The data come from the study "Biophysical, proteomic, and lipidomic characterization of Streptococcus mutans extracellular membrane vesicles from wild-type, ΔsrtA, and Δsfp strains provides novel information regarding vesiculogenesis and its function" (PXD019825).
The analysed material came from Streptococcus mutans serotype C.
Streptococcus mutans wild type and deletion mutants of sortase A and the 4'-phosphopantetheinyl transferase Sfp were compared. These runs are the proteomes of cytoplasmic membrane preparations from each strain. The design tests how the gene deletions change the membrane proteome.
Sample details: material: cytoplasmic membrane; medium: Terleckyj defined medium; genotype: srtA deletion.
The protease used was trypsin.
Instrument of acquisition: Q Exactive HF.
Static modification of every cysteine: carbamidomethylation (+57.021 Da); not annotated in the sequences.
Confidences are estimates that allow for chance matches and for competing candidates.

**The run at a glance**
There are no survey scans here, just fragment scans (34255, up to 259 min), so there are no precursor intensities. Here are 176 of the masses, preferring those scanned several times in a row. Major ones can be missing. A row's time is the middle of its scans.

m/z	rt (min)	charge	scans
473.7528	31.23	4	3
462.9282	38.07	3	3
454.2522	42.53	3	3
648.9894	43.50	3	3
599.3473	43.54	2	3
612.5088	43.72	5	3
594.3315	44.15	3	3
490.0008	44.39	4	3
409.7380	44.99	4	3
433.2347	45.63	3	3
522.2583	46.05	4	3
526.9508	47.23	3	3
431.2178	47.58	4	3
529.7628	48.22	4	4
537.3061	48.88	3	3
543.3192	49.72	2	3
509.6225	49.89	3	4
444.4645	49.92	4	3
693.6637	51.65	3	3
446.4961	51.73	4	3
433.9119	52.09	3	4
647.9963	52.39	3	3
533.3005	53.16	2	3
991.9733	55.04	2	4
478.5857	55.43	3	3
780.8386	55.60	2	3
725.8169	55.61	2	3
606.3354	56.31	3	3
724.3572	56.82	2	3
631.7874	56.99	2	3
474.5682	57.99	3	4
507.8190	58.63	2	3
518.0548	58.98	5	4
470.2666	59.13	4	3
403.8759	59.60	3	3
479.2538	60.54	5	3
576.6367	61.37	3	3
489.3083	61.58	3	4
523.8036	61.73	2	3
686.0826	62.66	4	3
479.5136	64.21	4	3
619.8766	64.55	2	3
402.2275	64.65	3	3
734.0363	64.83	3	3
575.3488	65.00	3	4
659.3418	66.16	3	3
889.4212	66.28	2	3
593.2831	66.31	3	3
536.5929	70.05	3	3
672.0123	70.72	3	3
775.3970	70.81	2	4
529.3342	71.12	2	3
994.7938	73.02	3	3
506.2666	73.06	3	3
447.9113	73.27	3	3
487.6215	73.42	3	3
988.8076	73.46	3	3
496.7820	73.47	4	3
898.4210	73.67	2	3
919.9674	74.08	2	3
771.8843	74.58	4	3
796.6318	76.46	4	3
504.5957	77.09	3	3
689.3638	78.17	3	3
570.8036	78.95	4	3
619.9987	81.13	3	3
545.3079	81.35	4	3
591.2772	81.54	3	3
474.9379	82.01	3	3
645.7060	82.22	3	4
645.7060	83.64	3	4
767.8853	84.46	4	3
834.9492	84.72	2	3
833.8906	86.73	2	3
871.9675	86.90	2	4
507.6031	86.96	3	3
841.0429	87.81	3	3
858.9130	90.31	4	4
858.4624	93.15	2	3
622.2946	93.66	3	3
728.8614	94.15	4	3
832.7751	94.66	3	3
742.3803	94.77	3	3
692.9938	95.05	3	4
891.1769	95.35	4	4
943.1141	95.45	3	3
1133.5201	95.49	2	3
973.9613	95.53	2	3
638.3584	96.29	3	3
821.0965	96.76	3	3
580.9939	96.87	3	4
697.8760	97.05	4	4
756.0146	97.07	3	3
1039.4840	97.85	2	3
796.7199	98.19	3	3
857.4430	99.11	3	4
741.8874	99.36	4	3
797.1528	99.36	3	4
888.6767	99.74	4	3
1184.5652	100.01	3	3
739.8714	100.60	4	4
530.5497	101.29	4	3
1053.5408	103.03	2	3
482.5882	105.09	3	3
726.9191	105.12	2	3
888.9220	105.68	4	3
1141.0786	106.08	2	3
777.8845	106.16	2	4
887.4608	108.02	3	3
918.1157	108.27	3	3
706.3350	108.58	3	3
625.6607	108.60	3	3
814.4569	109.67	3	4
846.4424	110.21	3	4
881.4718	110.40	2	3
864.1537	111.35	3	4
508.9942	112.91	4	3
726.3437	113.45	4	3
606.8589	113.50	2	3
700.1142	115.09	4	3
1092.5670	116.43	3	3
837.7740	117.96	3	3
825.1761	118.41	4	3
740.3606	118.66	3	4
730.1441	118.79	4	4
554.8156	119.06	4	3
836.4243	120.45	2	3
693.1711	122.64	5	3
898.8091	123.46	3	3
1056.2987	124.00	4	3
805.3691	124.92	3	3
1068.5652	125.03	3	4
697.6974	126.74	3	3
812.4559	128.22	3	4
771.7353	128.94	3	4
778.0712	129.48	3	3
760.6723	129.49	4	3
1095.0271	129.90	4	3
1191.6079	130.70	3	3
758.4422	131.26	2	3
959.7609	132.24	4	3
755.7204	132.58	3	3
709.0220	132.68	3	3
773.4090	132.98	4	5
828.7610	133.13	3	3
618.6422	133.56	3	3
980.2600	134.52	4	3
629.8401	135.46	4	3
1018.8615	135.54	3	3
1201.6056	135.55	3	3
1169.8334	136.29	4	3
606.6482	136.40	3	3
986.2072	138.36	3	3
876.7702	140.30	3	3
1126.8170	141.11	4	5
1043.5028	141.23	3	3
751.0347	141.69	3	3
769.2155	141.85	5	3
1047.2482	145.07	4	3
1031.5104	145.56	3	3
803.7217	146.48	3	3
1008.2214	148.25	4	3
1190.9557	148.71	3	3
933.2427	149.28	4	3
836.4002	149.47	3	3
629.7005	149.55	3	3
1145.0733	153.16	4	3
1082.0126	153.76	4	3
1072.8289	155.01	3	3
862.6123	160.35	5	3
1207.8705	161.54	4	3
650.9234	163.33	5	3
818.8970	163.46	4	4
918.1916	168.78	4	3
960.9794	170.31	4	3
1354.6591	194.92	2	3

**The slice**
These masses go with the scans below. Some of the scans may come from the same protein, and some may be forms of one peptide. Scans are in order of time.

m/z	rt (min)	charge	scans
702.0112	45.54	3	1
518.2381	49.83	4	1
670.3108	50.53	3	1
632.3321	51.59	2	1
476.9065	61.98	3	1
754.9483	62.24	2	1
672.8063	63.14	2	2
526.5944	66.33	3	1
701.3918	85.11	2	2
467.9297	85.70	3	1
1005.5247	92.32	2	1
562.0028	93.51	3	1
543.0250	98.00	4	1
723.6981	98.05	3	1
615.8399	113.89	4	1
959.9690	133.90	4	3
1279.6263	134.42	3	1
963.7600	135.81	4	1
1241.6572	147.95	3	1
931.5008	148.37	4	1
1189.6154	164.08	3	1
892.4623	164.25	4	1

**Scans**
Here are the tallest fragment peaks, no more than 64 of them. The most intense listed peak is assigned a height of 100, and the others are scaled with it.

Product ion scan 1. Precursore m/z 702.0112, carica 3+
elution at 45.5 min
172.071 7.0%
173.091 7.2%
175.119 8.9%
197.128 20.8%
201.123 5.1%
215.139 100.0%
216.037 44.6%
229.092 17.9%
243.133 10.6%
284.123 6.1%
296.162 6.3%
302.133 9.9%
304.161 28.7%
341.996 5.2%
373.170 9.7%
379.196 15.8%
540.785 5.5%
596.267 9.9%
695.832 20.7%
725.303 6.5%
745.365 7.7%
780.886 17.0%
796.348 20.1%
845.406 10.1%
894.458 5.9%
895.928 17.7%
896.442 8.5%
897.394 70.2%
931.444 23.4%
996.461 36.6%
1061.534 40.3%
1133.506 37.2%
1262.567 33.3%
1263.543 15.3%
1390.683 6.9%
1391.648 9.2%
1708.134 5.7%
Fragment assignments:
mz,ion
175.12,y1+ +R
304.16,y2+ +E
596.27,y4+ +YE
725.30,y5+ +E
796.35,y6+ +A
897.39,y7+ +T
996.46,y8+ +V
1133.51,y9+ +H
1262.57,y10+ +E
695.83,y11++ +K
745.37,y12++ +V
780.89,y13++ +A
845.41,y14++ +E
895.93,y15++ +T
931.44,y16++ +A
243.13,b2+ +EI
296.16,b3-H2O+
215.14,a2+
173.09,int(AT)
201.12,int(VT)
284.12,int(ATE-H2O)
302.13,int(ATE)
373.17,int(ATEA)
What it could be:
#1 EIATEAVKEHVTAEYEER (very high, 99%)

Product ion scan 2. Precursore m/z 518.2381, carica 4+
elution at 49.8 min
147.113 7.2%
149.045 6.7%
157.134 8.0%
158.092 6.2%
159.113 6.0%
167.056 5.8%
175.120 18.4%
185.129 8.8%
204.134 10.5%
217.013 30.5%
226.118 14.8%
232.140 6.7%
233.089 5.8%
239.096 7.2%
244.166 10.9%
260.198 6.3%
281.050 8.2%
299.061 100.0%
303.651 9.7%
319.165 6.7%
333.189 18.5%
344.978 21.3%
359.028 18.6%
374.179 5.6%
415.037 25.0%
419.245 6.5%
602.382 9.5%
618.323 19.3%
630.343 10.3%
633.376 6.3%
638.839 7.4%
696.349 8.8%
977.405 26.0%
Fragment assignments:
mz,ion
175.12,y1+ +R
232.14,y2+ +G
333.19,y3+ +T
618.32,y6+ +VGE
977.41,b7+
158.09,y1-NH3+
What it could be:
#1 FMHHYNFPQYSVGETGR (high, 90%)

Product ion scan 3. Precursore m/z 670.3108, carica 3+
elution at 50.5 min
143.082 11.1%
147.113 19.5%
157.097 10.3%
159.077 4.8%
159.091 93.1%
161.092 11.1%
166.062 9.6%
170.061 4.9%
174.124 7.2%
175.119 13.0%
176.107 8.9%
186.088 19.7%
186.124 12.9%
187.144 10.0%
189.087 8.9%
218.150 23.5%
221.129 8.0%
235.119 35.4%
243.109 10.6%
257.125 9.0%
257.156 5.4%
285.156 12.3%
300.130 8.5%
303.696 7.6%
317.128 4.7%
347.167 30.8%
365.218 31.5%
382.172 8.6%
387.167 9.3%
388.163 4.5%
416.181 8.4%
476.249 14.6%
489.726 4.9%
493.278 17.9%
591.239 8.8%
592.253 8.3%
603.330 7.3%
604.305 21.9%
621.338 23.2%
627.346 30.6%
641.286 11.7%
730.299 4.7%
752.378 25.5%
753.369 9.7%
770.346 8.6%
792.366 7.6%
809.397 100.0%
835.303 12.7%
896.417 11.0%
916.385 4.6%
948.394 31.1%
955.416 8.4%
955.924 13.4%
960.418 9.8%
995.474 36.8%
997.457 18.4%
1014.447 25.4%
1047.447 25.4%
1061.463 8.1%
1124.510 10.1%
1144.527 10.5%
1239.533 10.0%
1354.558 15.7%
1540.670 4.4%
Fragment assignments:
mz,ion
147.11,y1+ +K
218.15,y2+ +A
365.22,y3+ +F
493.28,y4+ +Q
621.34,y5+ +Q
752.38,y6+ +M
809.40,y7+ +G
995.47,y8+ +W
1124.51,y9+ +E
1239.53,y10+ +D
1354.56,y11+ +D
770.35,y13++ +GK
955.42,y17++
157.10,b2+ +VG
285.16,b3+ +Q
1014.45,b10+
476.25,y4-NH3+
604.31,y5-NH3+
792.37,y7-NH3+
489.73,y8-NH3++
382.17,b4-NH3+
592.25,b11-NH3++
257.16,a3+
186.09,int(GQ)
186.12,int(GK)
243.11,int(QN)
257.13,int(QQ)
300.13,int(GQN)
317.13,int(GMQ)
388.16,int(MQQ)
159.09,Imm-W
955.92,y17++ isotope
What it could be:
#1 VGQNAGKDDEWGMQQFAK (very high, 99%)

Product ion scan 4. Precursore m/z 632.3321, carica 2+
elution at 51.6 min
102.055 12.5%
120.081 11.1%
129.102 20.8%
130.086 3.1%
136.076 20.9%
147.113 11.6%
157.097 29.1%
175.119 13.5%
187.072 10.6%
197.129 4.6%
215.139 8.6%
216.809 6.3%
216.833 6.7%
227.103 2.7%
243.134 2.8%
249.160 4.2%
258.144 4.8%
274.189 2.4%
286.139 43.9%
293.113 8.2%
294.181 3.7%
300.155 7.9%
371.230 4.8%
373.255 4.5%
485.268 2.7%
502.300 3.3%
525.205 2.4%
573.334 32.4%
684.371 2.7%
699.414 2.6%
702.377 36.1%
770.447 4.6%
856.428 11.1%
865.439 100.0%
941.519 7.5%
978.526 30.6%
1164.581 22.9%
Fragment assignments:
mz,ion
175.12,y1+ +R
274.19,y2+ +V
373.26,y3+ +V
502.30,y4+ +E
573.33,y5+ +A
702.38,y6+ +E
865.44,y7+ +Y
978.53,y8+ +I
1164.58,y10+ +GE
157.10,b2+ +VG
286.14,b3+ +E
485.27,y4-NH3+
684.37,y6-H2O+
129.10,a2+
258.14,a3+
187.07,int(GE)
215.14,int(EI-CO)
243.13,int(EI)
293.11,int(YE)
300.16,int(GEI)
102.06,Imm-E
136.08,Imm-Y
What it could be:
#1 VGEIYEAEVVR (very high, 99%)

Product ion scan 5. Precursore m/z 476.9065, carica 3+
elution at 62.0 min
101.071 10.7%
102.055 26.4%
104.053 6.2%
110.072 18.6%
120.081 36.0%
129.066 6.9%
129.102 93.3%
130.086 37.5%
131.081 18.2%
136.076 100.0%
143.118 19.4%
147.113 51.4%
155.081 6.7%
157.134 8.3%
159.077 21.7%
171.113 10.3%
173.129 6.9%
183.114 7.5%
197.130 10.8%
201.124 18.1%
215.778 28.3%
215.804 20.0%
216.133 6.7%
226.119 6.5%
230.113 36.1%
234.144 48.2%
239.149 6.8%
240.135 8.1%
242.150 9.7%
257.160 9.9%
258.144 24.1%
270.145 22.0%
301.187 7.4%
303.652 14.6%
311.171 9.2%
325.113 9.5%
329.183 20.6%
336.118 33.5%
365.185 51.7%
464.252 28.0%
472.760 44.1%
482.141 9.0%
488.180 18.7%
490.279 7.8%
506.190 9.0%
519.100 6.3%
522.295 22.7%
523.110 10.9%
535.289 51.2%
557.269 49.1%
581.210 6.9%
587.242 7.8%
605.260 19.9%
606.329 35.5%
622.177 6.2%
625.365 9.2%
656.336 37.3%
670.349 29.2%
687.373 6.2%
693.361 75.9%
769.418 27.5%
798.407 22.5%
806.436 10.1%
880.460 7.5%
Fragment assignments:
mz,ion
147.11,y1+ +K
234.14,y2+ +S
365.19,y3+ +M
464.25,y4+ +V
535.29,y5+ +A
606.33,y6+ +A
693.36,y7+ +S
806.44,y8+ +L
336.12,b3+ +YGD
129.10,y1-H2O+
130.09,y1-NH3+
216.13,y2-H2O+
506.19,b5-H2O+
605.26,b6-H2O+
230.11,int(SAA)
242.15,int(AAV)
329.18,int(SAAV)
104.05,Imm-M
136.08,Imm-Y
What it could be:
#1 YGDSTVLSAAVMSK (very high, 99%)

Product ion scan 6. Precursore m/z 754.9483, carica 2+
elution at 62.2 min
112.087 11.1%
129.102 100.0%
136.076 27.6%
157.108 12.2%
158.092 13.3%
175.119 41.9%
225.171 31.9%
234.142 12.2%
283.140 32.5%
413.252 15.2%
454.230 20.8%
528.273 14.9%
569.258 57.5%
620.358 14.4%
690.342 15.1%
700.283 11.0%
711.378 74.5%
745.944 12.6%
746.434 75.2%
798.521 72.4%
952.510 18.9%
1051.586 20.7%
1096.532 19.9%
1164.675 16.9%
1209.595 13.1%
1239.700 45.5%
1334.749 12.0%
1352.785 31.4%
Fragment assignments:
mz,ion
175.12,y1+ +R
798.52,y7+
1239.70,y11+
620.36,y11++
1352.79,y12+ +L
711.38,b6+
952.51,b8+ +QL
1051.59,b9+ +V
1164.68,b10+ +L
157.11,y1-H2O+
158.09,y1-NH3+
745.94,p-H2O++
746.43,p-NH3++
112.09,Imm-R-NH3
What it could be:
#1 RLPQTDQLVLLGR (very high, 99%)

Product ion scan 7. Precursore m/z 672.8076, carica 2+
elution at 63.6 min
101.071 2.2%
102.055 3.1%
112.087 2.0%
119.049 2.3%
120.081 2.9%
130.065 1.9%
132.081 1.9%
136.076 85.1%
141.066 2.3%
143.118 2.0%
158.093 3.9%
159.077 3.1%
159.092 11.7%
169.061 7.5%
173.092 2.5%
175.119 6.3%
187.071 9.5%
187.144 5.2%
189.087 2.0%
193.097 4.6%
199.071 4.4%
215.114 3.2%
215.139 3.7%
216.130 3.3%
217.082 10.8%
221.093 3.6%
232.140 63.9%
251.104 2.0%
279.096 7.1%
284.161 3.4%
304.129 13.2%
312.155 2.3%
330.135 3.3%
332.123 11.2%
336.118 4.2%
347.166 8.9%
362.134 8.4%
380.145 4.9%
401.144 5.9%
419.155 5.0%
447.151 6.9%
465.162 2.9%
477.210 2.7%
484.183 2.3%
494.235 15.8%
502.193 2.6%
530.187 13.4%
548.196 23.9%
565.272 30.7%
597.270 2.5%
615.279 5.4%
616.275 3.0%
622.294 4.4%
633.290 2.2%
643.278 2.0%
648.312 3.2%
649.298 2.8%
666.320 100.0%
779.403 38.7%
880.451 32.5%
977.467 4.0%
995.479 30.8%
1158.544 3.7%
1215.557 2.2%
Fragment assignments:
mz,ion
175.12,y1+ +R
232.14,y2+ +G
347.17,y3+ +D
494.24,y4+ +F
565.27,y5+ +A
666.32,y6+ +T
779.40,y7+ +I
880.45,y8+ +T
995.48,y9+ +D
1158.54,y10+ +Y
1215.56,y11+ +G
187.07,b2+ +EG
465.16,b4+ +YD
158.09,y1-NH3+
215.11,y2-NH3+
477.21,y4-NH3+
648.31,y6-H2O+
649.30,y6-NH3+
977.47,y9-H2O+
169.06,b2-H2O+
332.12,b3-H2O+
447.15,b4-H2O+
548.20,b5-H2O+
102.06,a1+
159.08,a2+
173.09,int(TA)
187.14,int(TI-CO)
189.09,int(DT-CO)
193.10,int(GY-CO)
199.07,int(DT-H2O)
215.14,int(TI)
217.08,int(DT)
221.09,int(GY)
251.10,int(YD-CO)
279.10,int(YD)
336.12,int(GYD)
362.13,int(YDT-H2O)
380.15,int(YDT)
112.09,Imm-R-NH3
120.08,Imm-F
136.08,Imm-Y
What it could be:
#1 EGYDTITAFDGR (very high, 99%)

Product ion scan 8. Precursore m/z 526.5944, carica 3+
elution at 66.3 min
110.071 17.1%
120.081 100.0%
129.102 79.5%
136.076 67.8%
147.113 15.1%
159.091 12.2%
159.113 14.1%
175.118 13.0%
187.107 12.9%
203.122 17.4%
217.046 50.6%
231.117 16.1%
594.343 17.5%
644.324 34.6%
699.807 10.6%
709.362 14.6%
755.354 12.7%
Fragment assignments:
mz,ion
147.11,y1+ +K
159.11,y3++ +VA
644.32,y6+ +PDD
187.11,b2+ +SV
129.10,y1-H2O+
755.35,y7-NH3+
120.08,Imm-F
What it could be:
#1 SVEEFTLQPDDVAK (high, 90%)

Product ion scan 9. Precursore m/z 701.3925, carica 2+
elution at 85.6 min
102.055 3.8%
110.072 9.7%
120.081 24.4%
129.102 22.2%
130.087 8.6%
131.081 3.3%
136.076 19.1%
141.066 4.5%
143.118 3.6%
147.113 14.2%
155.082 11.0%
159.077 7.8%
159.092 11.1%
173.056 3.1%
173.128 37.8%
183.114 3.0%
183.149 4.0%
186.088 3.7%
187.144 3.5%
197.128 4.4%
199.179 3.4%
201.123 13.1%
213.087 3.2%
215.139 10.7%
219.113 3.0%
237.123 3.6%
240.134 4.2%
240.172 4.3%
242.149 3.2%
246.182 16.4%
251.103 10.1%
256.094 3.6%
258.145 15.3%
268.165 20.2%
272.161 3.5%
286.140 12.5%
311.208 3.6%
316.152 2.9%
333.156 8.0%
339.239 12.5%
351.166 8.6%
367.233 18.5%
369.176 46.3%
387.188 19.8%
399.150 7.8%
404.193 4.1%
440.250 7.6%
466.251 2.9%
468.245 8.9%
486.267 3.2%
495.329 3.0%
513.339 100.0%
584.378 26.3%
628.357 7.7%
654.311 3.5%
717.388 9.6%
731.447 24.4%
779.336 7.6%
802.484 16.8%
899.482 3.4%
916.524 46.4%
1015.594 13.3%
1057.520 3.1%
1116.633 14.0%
Fragment assignments:
mz,ion
147.11,y1+ +K
246.18,y2+ +V
513.34,y5+ +PGI
584.38,y6+ +A
731.45,y7+ +F
802.48,y8+ +A
916.52,y9+ +N
1015.59,y10+ +V
1116.63,y11+ +T
173.06,b2+ +DG
286.14,b3+ +I
387.19,b4+ +T
129.10,y1-H2O+
130.09,y1-NH3+
369.18,b4-H2O+
468.25,b5-H2O+
654.31,b7-NH3+
258.15,a3+
155.08,int(PG)
173.13,int(TV-CO)
183.11,int(TV-H2O)
186.09,int(NA)
187.14,int(IT-CO)
197.13,int(IT-H2O)
201.12,int(TV)
215.14,int(IT)
219.11,int(AF)
268.17,int(PGI)
272.16,int(GIT)
333.16,int(NAF)
367.23,int(PGIV)
404.19,int(NAFA)
120.08,Imm-F
What it could be:
#1 DGITVNAFAPGIVK (very high, 99%)

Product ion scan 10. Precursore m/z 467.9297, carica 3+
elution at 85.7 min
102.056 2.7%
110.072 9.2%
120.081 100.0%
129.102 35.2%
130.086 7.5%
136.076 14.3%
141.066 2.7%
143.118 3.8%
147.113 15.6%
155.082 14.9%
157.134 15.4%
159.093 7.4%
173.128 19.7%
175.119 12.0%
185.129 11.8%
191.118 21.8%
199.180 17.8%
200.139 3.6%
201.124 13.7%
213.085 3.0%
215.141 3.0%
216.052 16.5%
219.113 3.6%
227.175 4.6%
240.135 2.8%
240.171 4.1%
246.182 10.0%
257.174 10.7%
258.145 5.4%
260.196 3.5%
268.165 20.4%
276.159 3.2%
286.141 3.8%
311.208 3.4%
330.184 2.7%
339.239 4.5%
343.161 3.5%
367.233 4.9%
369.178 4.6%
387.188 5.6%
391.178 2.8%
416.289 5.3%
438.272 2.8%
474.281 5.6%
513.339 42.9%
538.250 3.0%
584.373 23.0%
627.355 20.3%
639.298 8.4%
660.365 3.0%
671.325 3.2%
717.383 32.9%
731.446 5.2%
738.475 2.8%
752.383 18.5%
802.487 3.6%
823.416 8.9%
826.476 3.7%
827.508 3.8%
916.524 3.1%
Same neutral mass as scan 9, in a different charge state and at about the same time. The peaks in common include that scan's b4+, y1+, y2+, y5+, y6+, y7+, y8+ and y9+.
Fragment assignments:
mz,ion
147.11,y1+ +K
246.18,y2+ +V
416.29,y4+ +GI
513.34,y5+ +P
257.17,y5++
584.37,y6+ +A
731.45,y7+ +F
802.49,y8+ +A
916.52,y9+ +N
286.14,b3+ +DGI
387.19,b4+ +T
671.33,b7+ +VNA
129.10,y1-H2O+
130.09,y1-NH3+
369.18,b4-H2O+
258.15,a3+
268.17,int(PGI)
367.23,int(PGIV)
120.08,Imm-F
What it could be:
#1 DGITVNAFAPGIVK (very high, 99%)

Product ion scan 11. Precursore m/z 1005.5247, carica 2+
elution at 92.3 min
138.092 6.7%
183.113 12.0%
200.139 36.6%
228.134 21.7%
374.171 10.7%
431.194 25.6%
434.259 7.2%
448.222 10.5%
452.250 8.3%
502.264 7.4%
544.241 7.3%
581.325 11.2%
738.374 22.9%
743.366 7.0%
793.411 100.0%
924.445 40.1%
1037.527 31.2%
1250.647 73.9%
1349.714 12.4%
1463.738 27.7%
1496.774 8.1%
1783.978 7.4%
Fragment assignments:
mz,ion
452.25,y4+
738.37,y7+ +GTQ
924.45,y8+ +W
1037.53,y9+ +I
1250.65,y12+ +GGV
1349.71,y13+ +V
1463.74,y14+ +N
228.13,b2+ +QV
448.22,b4+ +YG
374.17,b3-NH3+
431.19,b4-NH3+
743.37,b7-NH3+
200.14,a2+
What it could be:
#1 QVYGVNVGGVIWGTQAAYK (very high, 99%)

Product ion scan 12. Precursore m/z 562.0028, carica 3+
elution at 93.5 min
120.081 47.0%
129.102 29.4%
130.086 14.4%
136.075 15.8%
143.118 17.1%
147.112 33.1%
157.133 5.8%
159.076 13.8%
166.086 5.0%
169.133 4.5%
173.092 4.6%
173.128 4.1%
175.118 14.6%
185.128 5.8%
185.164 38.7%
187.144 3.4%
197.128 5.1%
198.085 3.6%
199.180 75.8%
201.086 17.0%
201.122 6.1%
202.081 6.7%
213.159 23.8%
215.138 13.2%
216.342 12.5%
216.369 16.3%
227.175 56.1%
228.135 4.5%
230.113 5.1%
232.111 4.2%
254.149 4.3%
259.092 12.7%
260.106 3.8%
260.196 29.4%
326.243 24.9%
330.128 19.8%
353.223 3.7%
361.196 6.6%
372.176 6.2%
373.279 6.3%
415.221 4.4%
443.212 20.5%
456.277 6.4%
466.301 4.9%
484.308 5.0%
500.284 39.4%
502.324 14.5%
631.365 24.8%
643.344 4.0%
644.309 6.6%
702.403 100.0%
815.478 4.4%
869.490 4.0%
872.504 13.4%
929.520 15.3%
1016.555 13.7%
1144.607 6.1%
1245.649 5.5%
Fragment assignments:
mz,ion
147.11,y1+ +K
260.20,y2+ +I
373.28,y3+ +I
187.14,y3++
502.32,y4+ +E
631.37,y5+ +E
702.40,y6+ +A
815.48,y7+ +L
872.50,y8+ +G
929.52,y9+ +G
1016.56,y10+ +S
1144.61,y12+ +GA
1245.65,y13+ +T
227.18,b2+ +II
326.24,b3+ +V
129.10,y1-H2O+
130.09,y1-NH3+
484.31,y4-H2O+
199.18,a2+
157.13,int(LA-CO)
159.08,int(TG)
173.09,int(AE-CO)
185.13,int(LA)
185.16,int(IV-CO)
197.13,int(IT-H2O)
201.09,int(AE)
202.08,int(SGG)
213.16,int(IV)
215.14,int(IT)
228.14,int(GGL)
230.11,int(TGA)
259.09,int(EE)
330.13,int(AEE)
372.18,int(EEI)
443.21,int(LAEE)
What it could be:
#1 IIVITGASGGLAEEIIK (very high, 99%)

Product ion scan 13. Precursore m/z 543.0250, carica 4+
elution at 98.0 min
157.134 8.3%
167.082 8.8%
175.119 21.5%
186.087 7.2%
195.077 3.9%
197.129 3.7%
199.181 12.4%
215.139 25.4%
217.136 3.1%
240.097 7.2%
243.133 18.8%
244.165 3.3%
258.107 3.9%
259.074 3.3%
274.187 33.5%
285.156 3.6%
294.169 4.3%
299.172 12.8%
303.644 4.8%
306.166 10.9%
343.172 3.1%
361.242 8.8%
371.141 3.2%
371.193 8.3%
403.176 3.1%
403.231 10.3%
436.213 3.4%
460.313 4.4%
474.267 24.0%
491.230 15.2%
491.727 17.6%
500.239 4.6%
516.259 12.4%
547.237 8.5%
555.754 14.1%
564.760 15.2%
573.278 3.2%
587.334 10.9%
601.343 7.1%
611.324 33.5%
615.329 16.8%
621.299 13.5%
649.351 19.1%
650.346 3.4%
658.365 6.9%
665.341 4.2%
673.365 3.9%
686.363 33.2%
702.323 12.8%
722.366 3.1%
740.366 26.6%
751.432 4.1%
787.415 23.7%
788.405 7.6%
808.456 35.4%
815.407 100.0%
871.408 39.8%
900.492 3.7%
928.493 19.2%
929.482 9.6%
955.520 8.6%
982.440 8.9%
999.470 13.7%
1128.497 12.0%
Fragment assignments:
mz,ion
175.12,y1+ +R
274.19,y2+ +V
403.23,y3+ +E
474.27,y4+ +A
611.32,y5+ +H
306.17,y5++
740.37,y6+ +E
871.41,y7+ +M
436.21,y7++
999.47,y8+ +Q
500.24,y8++
1128.50,y9+ +E
564.76,y9++
621.30,y10++ +L
516.26,b4+
615.33,b5+ +V
686.36,b6+ +A
815.41,b7+ +E
928.49,b8+ +I
722.37,y6-H2O+
982.44,y8-NH3+
491.23,y8-H2O++
491.73,y8-NH3++
555.75,y9-H2O++
217.14,a2+
587.33,a5+
787.42,a7+
900.49,a8+
215.14,int(EI-CO)
240.10,int(EQ-H2O)
243.13,int(EI)
258.11,int(EQ)
371.19,int(LEQ)
403.18,int(MRD)
What it could be:
#1 IMRDVAEILEQMEHAEVR (very high, 99%)

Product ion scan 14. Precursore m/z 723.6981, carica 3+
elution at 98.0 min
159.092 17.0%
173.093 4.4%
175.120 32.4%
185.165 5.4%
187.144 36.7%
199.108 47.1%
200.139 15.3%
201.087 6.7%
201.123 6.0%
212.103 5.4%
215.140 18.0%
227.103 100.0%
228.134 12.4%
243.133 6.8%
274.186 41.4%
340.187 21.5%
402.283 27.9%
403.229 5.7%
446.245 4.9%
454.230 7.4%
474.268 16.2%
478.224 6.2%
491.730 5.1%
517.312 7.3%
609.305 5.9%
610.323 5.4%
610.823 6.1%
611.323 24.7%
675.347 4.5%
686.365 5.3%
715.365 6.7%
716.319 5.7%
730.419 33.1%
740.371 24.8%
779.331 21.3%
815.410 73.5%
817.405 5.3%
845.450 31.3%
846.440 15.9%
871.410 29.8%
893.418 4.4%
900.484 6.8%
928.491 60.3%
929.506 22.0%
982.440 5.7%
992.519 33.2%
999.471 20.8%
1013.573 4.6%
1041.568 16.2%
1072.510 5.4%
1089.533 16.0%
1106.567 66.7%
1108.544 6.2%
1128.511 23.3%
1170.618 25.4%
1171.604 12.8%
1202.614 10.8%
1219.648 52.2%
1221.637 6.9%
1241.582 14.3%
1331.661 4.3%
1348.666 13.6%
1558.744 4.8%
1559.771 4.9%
Same neutral mass as scan 13, at another charge and at about the same time. Recurring here: scan 13's y2+, y3+, y4+, y5+, y6+, y7+, y8+ and y9+.
Fragment assignments:
mz,ion
175.12,y1+ +R
274.19,y2+ +V
403.23,y3+ +E
474.27,y4+ +A
611.32,y5+ +H
740.37,y6+ +E
871.41,y7+ +M
999.47,y8+ +Q
1128.51,y9+ +E
1241.58,y10+ +L
201.12,b3++ +IMR
686.37,b6+ +DVA
815.41,b7+ +E
928.49,b8+ +I
1041.57,b9+ +L
1170.62,b10+ +E
715.37,b12++ +QM
1558.74,b13+ +E
982.44,y8-NH3+
491.73,y8-NH3++
What it could be:
#1 IMRDVAEILEQMEHAEVR (very high, 99%)

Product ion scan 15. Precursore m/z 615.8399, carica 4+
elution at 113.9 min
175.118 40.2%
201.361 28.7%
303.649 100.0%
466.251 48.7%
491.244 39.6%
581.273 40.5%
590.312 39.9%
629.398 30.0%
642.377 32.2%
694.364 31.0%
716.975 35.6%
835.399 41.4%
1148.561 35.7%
Fragment assignments:
mz,ion
491.24,y5+
590.31,y6+ +V
835.40,y8+ +NM
1148.56,y11+ +EAI
642.38,b6+
What it could be:
#1 KASLLELTVAGTKEAINMVESGAK (low, 60%)

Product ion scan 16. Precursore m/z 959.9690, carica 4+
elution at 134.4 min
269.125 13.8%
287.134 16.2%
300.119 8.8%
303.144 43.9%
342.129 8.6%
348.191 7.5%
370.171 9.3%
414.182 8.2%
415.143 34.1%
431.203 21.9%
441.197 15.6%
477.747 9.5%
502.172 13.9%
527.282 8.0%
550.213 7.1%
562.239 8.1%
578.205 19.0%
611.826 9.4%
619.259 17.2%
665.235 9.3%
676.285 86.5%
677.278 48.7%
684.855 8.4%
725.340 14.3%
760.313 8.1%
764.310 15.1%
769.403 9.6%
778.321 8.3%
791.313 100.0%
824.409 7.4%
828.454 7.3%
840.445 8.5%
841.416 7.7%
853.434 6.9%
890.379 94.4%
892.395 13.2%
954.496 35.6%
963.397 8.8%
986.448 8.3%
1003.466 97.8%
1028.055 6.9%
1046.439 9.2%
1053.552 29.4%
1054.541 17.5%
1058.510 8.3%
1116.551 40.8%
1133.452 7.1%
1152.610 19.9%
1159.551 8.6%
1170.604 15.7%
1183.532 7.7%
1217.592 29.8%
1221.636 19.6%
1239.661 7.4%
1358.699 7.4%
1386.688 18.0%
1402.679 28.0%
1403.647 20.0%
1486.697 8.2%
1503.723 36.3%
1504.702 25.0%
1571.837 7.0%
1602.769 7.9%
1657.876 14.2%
Fragment assignments:
mz,ion
303.14,y2+ +FH
431.20,y3+ +Q
562.24,y4+ +M
619.26,y5+ +G
676.29,y6+ +G
791.31,y7+ +D
890.38,y8+ +V
1003.47,y9+ +L
1116.55,y10+ +I
1217.59,y11+ +T
1402.68,y13+ +GQ
1503.72,y14+ +T
1602.77,y15+ +V
769.40,b7+
840.45,b8+ +A
954.50,b9+ +N
477.75,b9++
1053.55,b10+ +V
527.28,b10++
1152.61,b11+ +V
1239.66,b12+ +S
1657.88,b16+
414.18,y3-NH3+
986.45,y9-NH3+
1486.70,y14-NH3+
1221.64,b12-H2O+
611.83,b12-NH3++
684.86,b13-H2O++
269.13,int(TGQ-H2O)
287.13,int(TGQ)
300.12,int(SPD)
342.13,int(PED)
348.19,int(SFL)
415.14,int(PDSD)
441.20,int(PEDV)
578.21,int(PDSDY)
677.28,int(PDSDYV)
What it could be:
#1 LSKPEDVANVVSFLASPDSDYVTGQTILVDGGMQFH (very high, 99%)

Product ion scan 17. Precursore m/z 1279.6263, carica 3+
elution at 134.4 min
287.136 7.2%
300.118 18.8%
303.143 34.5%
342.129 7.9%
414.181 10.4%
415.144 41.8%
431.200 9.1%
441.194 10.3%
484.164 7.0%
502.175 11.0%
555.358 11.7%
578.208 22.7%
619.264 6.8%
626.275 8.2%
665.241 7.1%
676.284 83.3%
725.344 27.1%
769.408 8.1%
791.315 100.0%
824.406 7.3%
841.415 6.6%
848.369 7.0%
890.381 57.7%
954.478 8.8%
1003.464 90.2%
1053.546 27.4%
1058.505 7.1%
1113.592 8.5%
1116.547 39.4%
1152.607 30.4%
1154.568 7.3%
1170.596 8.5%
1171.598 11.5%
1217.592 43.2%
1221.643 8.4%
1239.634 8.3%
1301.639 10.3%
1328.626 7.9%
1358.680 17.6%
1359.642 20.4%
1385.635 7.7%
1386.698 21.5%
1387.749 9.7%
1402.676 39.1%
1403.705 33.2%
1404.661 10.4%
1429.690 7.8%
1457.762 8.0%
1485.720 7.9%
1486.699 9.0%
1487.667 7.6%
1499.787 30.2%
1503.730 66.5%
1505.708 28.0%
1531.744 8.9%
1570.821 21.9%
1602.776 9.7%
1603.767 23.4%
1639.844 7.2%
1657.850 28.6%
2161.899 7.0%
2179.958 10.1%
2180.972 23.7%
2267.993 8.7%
The same neutral mass as scan 16, in a different charge state and at about the same time. The peaks in common include scan 16's y7+, y8+, y9+, y10+, y11+, y13+, y14+ and y15+.
Fragment assignments:
mz,ion
303.14,y2+ +FH
431.20,y3+ +Q
619.26,y5+ +GM
676.28,y6+ +G
791.32,y7+ +D
890.38,y8+ +V
1003.46,y9+ +L
1116.55,y10+ +I
1217.59,y11+ +T
1402.68,y13+ +GQ
1503.73,y14+ +T
1602.78,y15+ +V
2179.96,y20+
769.41,b7+
954.48,b9+ +AN
1053.55,b10+ +V
1152.61,b11+ +V
1239.63,b12+ +S
1386.70,b13+ +F
1499.79,b14+ +L
1570.82,b15+ +A
1657.85,b16+ +S
414.18,y3-NH3+
1328.63,y12-NH3+
1385.64,y13-NH3+
1485.72,y14-H2O+
1486.70,y14-NH3+
1221.64,b12-H2O+
1639.84,b16-H2O+
1301.64,b25-H2O++
287.14,int(TGQ)
300.12,int(SPD)
342.13,int(PED)
415.14,int(PDSD)
441.19,int(PEDV)
578.21,int(PDSDY)
626.28,int(PEDVAN)
2180.97,y20+ isotope
What it could be:
#1 LSKPEDVANVVSFLASPDSDYVTGQTILVDGGMQFH (very high, 99%)

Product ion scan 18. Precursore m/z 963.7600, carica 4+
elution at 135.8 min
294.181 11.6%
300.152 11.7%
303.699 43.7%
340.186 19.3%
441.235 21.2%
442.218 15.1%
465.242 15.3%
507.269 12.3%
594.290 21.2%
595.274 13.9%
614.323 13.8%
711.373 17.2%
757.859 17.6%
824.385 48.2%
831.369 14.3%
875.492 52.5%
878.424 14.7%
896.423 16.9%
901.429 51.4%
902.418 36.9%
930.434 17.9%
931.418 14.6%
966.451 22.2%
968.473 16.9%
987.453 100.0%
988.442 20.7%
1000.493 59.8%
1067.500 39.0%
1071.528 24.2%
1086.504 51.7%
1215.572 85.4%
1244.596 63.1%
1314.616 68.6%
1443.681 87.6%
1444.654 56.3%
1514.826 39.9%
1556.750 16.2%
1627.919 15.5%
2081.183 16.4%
Fragment assignments:
mz,ion
875.49,y8+
1514.83,y14+
1627.92,y15+ +I
614.32,b5+
901.43,b8+ +ESA
1000.49,b9+ +V
1071.53,b10+ +A
1444.65,b13+ +EEN(deam)
442.22,b8-H2O++
300.15,int(VAE)
340.19,int(IPE)
What it could be:
#1 RTENIESAVAEEN(deam)ASGIPEIIIGDLQILPDAFVAKK (low, 45%)
#2 RTENIESAVAEENASGIPEIIIGDLQILPDAFVAKK at M+1 (very low, 10%)

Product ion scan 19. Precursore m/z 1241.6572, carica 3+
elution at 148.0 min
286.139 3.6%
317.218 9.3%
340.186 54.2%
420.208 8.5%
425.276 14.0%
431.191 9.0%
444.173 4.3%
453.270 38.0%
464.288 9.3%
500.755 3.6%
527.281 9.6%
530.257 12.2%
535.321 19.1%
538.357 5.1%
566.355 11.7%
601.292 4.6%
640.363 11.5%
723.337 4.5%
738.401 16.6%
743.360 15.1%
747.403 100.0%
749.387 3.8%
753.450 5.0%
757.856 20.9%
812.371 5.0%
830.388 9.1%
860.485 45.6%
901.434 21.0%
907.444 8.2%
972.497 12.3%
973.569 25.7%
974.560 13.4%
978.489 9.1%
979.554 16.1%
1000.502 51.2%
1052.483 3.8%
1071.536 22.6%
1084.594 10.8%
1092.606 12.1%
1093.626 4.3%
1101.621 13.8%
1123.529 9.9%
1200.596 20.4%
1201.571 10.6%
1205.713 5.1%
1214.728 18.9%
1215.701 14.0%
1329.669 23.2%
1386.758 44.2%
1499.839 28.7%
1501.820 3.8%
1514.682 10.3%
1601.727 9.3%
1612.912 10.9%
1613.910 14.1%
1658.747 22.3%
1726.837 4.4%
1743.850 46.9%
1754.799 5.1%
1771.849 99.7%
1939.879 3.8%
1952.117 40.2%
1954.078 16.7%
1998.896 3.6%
Fragment assignments:
mz,ion
317.22,y3+ +VAK
464.29,y4+ +F
535.32,y5+ +A
747.40,y7+ +PD
860.49,y8+ +L
973.57,y9+ +I
1101.62,y10+ +Q
1214.73,y11+ +L
1386.76,y13+ +GD
1499.84,y14+ +I
1612.91,y15+ +I
1952.12,y18+ +PEI
743.36,b6+
830.39,b7+ +S
901.43,b8+ +A
1000.50,b9+ +V
500.76,b9++
1071.54,b10+ +A
1200.60,b11+ +E
1514.68,b14+ +ENA
757.86,b14++
1601.73,b15+ +S
1658.75,b16+ +G
1771.85,b17+ +I
1084.59,y10-NH3+
1754.80,b17-NH3+
1743.85,a17+
286.14,int(IGD)
340.19,int(IPE)
431.19,int(PDAF)
444.17,int(AEEN)
453.27,int(IPEI)
530.26,int(PDAFV)
566.36,int(PEIII)
601.29,int(PDAFVA)
1613.91,y15+ isotope
What it could be:
#1 RTENIESAVAEENASGIPEIIIGDLQILPDAFVAK (very high, 99%)

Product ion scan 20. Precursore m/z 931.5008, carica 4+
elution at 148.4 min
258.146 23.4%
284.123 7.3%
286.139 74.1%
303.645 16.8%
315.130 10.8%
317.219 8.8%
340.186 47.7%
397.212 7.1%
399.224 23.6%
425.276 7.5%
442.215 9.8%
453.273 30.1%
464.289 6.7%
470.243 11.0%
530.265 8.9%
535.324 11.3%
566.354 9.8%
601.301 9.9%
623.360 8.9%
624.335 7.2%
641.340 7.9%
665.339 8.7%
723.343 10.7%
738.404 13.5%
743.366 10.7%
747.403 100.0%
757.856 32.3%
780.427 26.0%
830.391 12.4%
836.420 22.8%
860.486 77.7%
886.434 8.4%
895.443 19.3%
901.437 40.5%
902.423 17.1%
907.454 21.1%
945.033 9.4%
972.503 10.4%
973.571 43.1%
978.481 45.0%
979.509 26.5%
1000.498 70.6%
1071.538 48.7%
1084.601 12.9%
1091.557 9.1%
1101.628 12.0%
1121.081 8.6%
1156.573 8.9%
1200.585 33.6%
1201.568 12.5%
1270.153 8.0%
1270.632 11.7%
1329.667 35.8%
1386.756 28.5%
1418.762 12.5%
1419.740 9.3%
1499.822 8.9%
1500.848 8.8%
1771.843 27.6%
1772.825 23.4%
Same neutral mass as scan 19, in a different charge state and at about the same time. Recurring here: that scan's y3+, y4+, y5+, y7+, y8+, y9+, y10+ and y13+.
Fragment assignments:
mz,ion
317.22,y3+ +VAK
464.29,y4+ +F
535.32,y5+ +A
747.40,y7+ +PD
860.49,y8+ +L
973.57,y9+ +I
1101.63,y10+ +Q
1386.76,y13+ +GDL
743.37,b6+
830.39,b7+ +S
901.44,b8+ +A
1000.50,b9+ +V
1071.54,b10+ +A
1200.59,b11+ +E
757.86,b14++ +ENA
1771.84,b17+ +SGI
886.43,b17++
1084.60,y10-NH3+
442.22,b8-H2O++
972.50,a9+
258.15,int(SAV)
284.12,int(PDA)
286.14,int(IGD)
315.13,int(ENA)
340.19,int(IPE)
399.22,int(IIGD)
453.27,int(IPEI)
566.35,int(PEIII)
601.30,int(PDAFVA)
What it could be:
#1 RTENIESAVAEENASGIPEIIIGDLQILPDAFVAK (high, 90%)

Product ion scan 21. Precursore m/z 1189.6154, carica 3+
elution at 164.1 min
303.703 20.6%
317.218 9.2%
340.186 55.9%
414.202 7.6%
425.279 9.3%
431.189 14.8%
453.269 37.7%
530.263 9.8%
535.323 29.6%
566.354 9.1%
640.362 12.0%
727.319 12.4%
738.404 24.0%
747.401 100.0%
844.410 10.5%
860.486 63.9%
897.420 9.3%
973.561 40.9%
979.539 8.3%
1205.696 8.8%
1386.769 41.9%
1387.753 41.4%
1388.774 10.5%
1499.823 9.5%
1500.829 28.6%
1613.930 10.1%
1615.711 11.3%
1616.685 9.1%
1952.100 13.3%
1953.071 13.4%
Relative to scan 19, the neutral mass is about 156.13 Da lighter. The peaks in common include that scan's y3+, y5+, y7+, y8+, y9+, y13+, y14+ and y18+.
Fragment assignments:
mz,ion
317.22,y3+ +VAK
535.32,y5+ +AF
747.40,y7+ +PD
860.49,y8+ +L
973.56,y9+ +I
1386.77,y13+
1499.82,y14+ +I
1952.10,y18+
844.41,b8+
727.32,b7-H2O+
897.42,b9-H2O+
340.19,int(IPE)
431.19,int(PDAF)
453.27,int(IPEI)
530.26,int(PDAFV)
566.35,int(PEIII)
What it could be:
#1 TENIESAVAEENASGIPEIIIGDLQILPDAFVAK (high, 90%)

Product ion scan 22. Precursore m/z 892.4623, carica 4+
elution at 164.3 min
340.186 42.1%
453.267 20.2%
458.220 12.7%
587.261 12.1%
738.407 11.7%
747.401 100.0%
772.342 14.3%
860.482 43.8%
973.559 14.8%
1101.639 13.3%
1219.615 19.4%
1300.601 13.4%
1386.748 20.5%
Same neutral mass as scan 21, at another charge and at about the same time. The peaks in common include that scan's y7+, y8+, y9+ and y13+.
Fragment assignments:
mz,ion
747.40,y7+
860.48,y8+ +L
973.56,y9+ +I
1101.64,y10+ +Q
1386.75,y13+ +GDL
458.22,b4+
587.26,b5+ +E
340.19,int(IPE)
453.27,int(IPEI)
What it could be:
#1 TENIESAVAEENASGIPEIIIGDLQILPDAFVAK (low, 60%)

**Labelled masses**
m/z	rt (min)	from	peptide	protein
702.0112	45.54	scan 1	EIATEAVKEHVTAEYEER	pnp
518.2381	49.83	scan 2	FMHHYNFPQYSVGETGR	pnp
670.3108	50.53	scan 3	VGQNAGKDDEWGMQQFAK	diacetyl reductase [(S)-acetoin forming] (A0AAX1K4C2)
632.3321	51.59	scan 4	VGEIYEAEVVR	pnp
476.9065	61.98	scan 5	YGDSTVLSAAVMSK	pnp
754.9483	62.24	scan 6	RLPQTDQLVLLGR	SDR family oxidoreductase (A0AAX1K2Z7)
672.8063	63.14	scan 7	EGYDTITAFDGR	covR
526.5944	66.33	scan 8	SVEEFTLQPDDVAK	SDR family oxidoreductase (A0AAX1K2Z7)
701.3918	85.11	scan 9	DGITVNAFAPGIVK	diacetyl reductase [(S)-acetoin forming] (A0AAX1K4C2)
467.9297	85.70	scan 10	DGITVNAFAPGIVK	diacetyl reductase [(S)-acetoin forming] (A0AAX1K4C2)
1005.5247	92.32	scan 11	QVYGVNVGGVIWGTQAAYK	diacetyl reductase [(S)-acetoin forming] (A0AAX1K4C2)
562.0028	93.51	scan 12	IIVITGASGGLAEEIIK	SDR family oxidoreductase (A0AAX1K2Z7)
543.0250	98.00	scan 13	IMRDVAEILEQMEHAEVR	pnp
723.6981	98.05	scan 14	IMRDVAEILEQMEHAEVR	pnp
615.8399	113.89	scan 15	KASLLELTVAGTKEAINMVESGAK (uncertain)	pnp, if the peptide is right
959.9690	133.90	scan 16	LSKPEDVANVVSFLASPDSDYVTGQTILVDGGMQFH	diacetyl reductase [(S)-acetoin forming] (A0AAX1K4C2)
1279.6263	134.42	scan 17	LSKPEDVANVVSFLASPDSDYVTGQTILVDGGMQFH	diacetyl reductase [(S)-acetoin forming] (A0AAX1K4C2)
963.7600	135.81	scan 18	RTENIESAVAEEN(deam)ASGIPEIIIGDLQILPDAFVAKK (only a guess)	covR, if the peptide is right
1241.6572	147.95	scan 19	RTENIESAVAEENASGIPEIIIGDLQILPDAFVAK	covR
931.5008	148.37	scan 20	RTENIESAVAEENASGIPEIIIGDLQILPDAFVAK	covR
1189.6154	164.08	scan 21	TENIESAVAEENASGIPEIIIGDLQILPDAFVAK	covR
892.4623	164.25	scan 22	TENIESAVAEENASGIPEIIIGDLQILPDAFVAK (uncertain)	covR, if the peptide is right

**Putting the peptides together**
- Scans 1, 2, 4, 5, 13 and 14: 5 peptides of Polyribonucleotide nucleotidyltransferase (pnp, Q8DWB2). These scans cover residues 34-47, 265-282, 292-309, 379-395 and 624-634 of its 730 residues. Scan 15 may belong here too.
- Scans 3, 9, 10, 11, 16 and 17: 4 peptides of diacetyl reductase [(S)-acetoin forming] (IGS65_001740, A0AAX1K4C2). These scans cover residues 103-121, 171-184, 195-212 and 219-254 of its 254 residues.
- Scans 6, 8 and 12: 3 peptides of SDR family oxidoreductase (IGS65_001305, A0AAX1K2Z7). These scans cover residues 5-34 and 197-210 of its 254 residues.
- Scans 7, 19, 20 and 21: 3 peptides of Transcriptional regulatory protein WalR (covR, Q93MY4). These scans cover residues 24-35 and 118-152 of its 235 residues. Scans 18 and 22 may belong here too.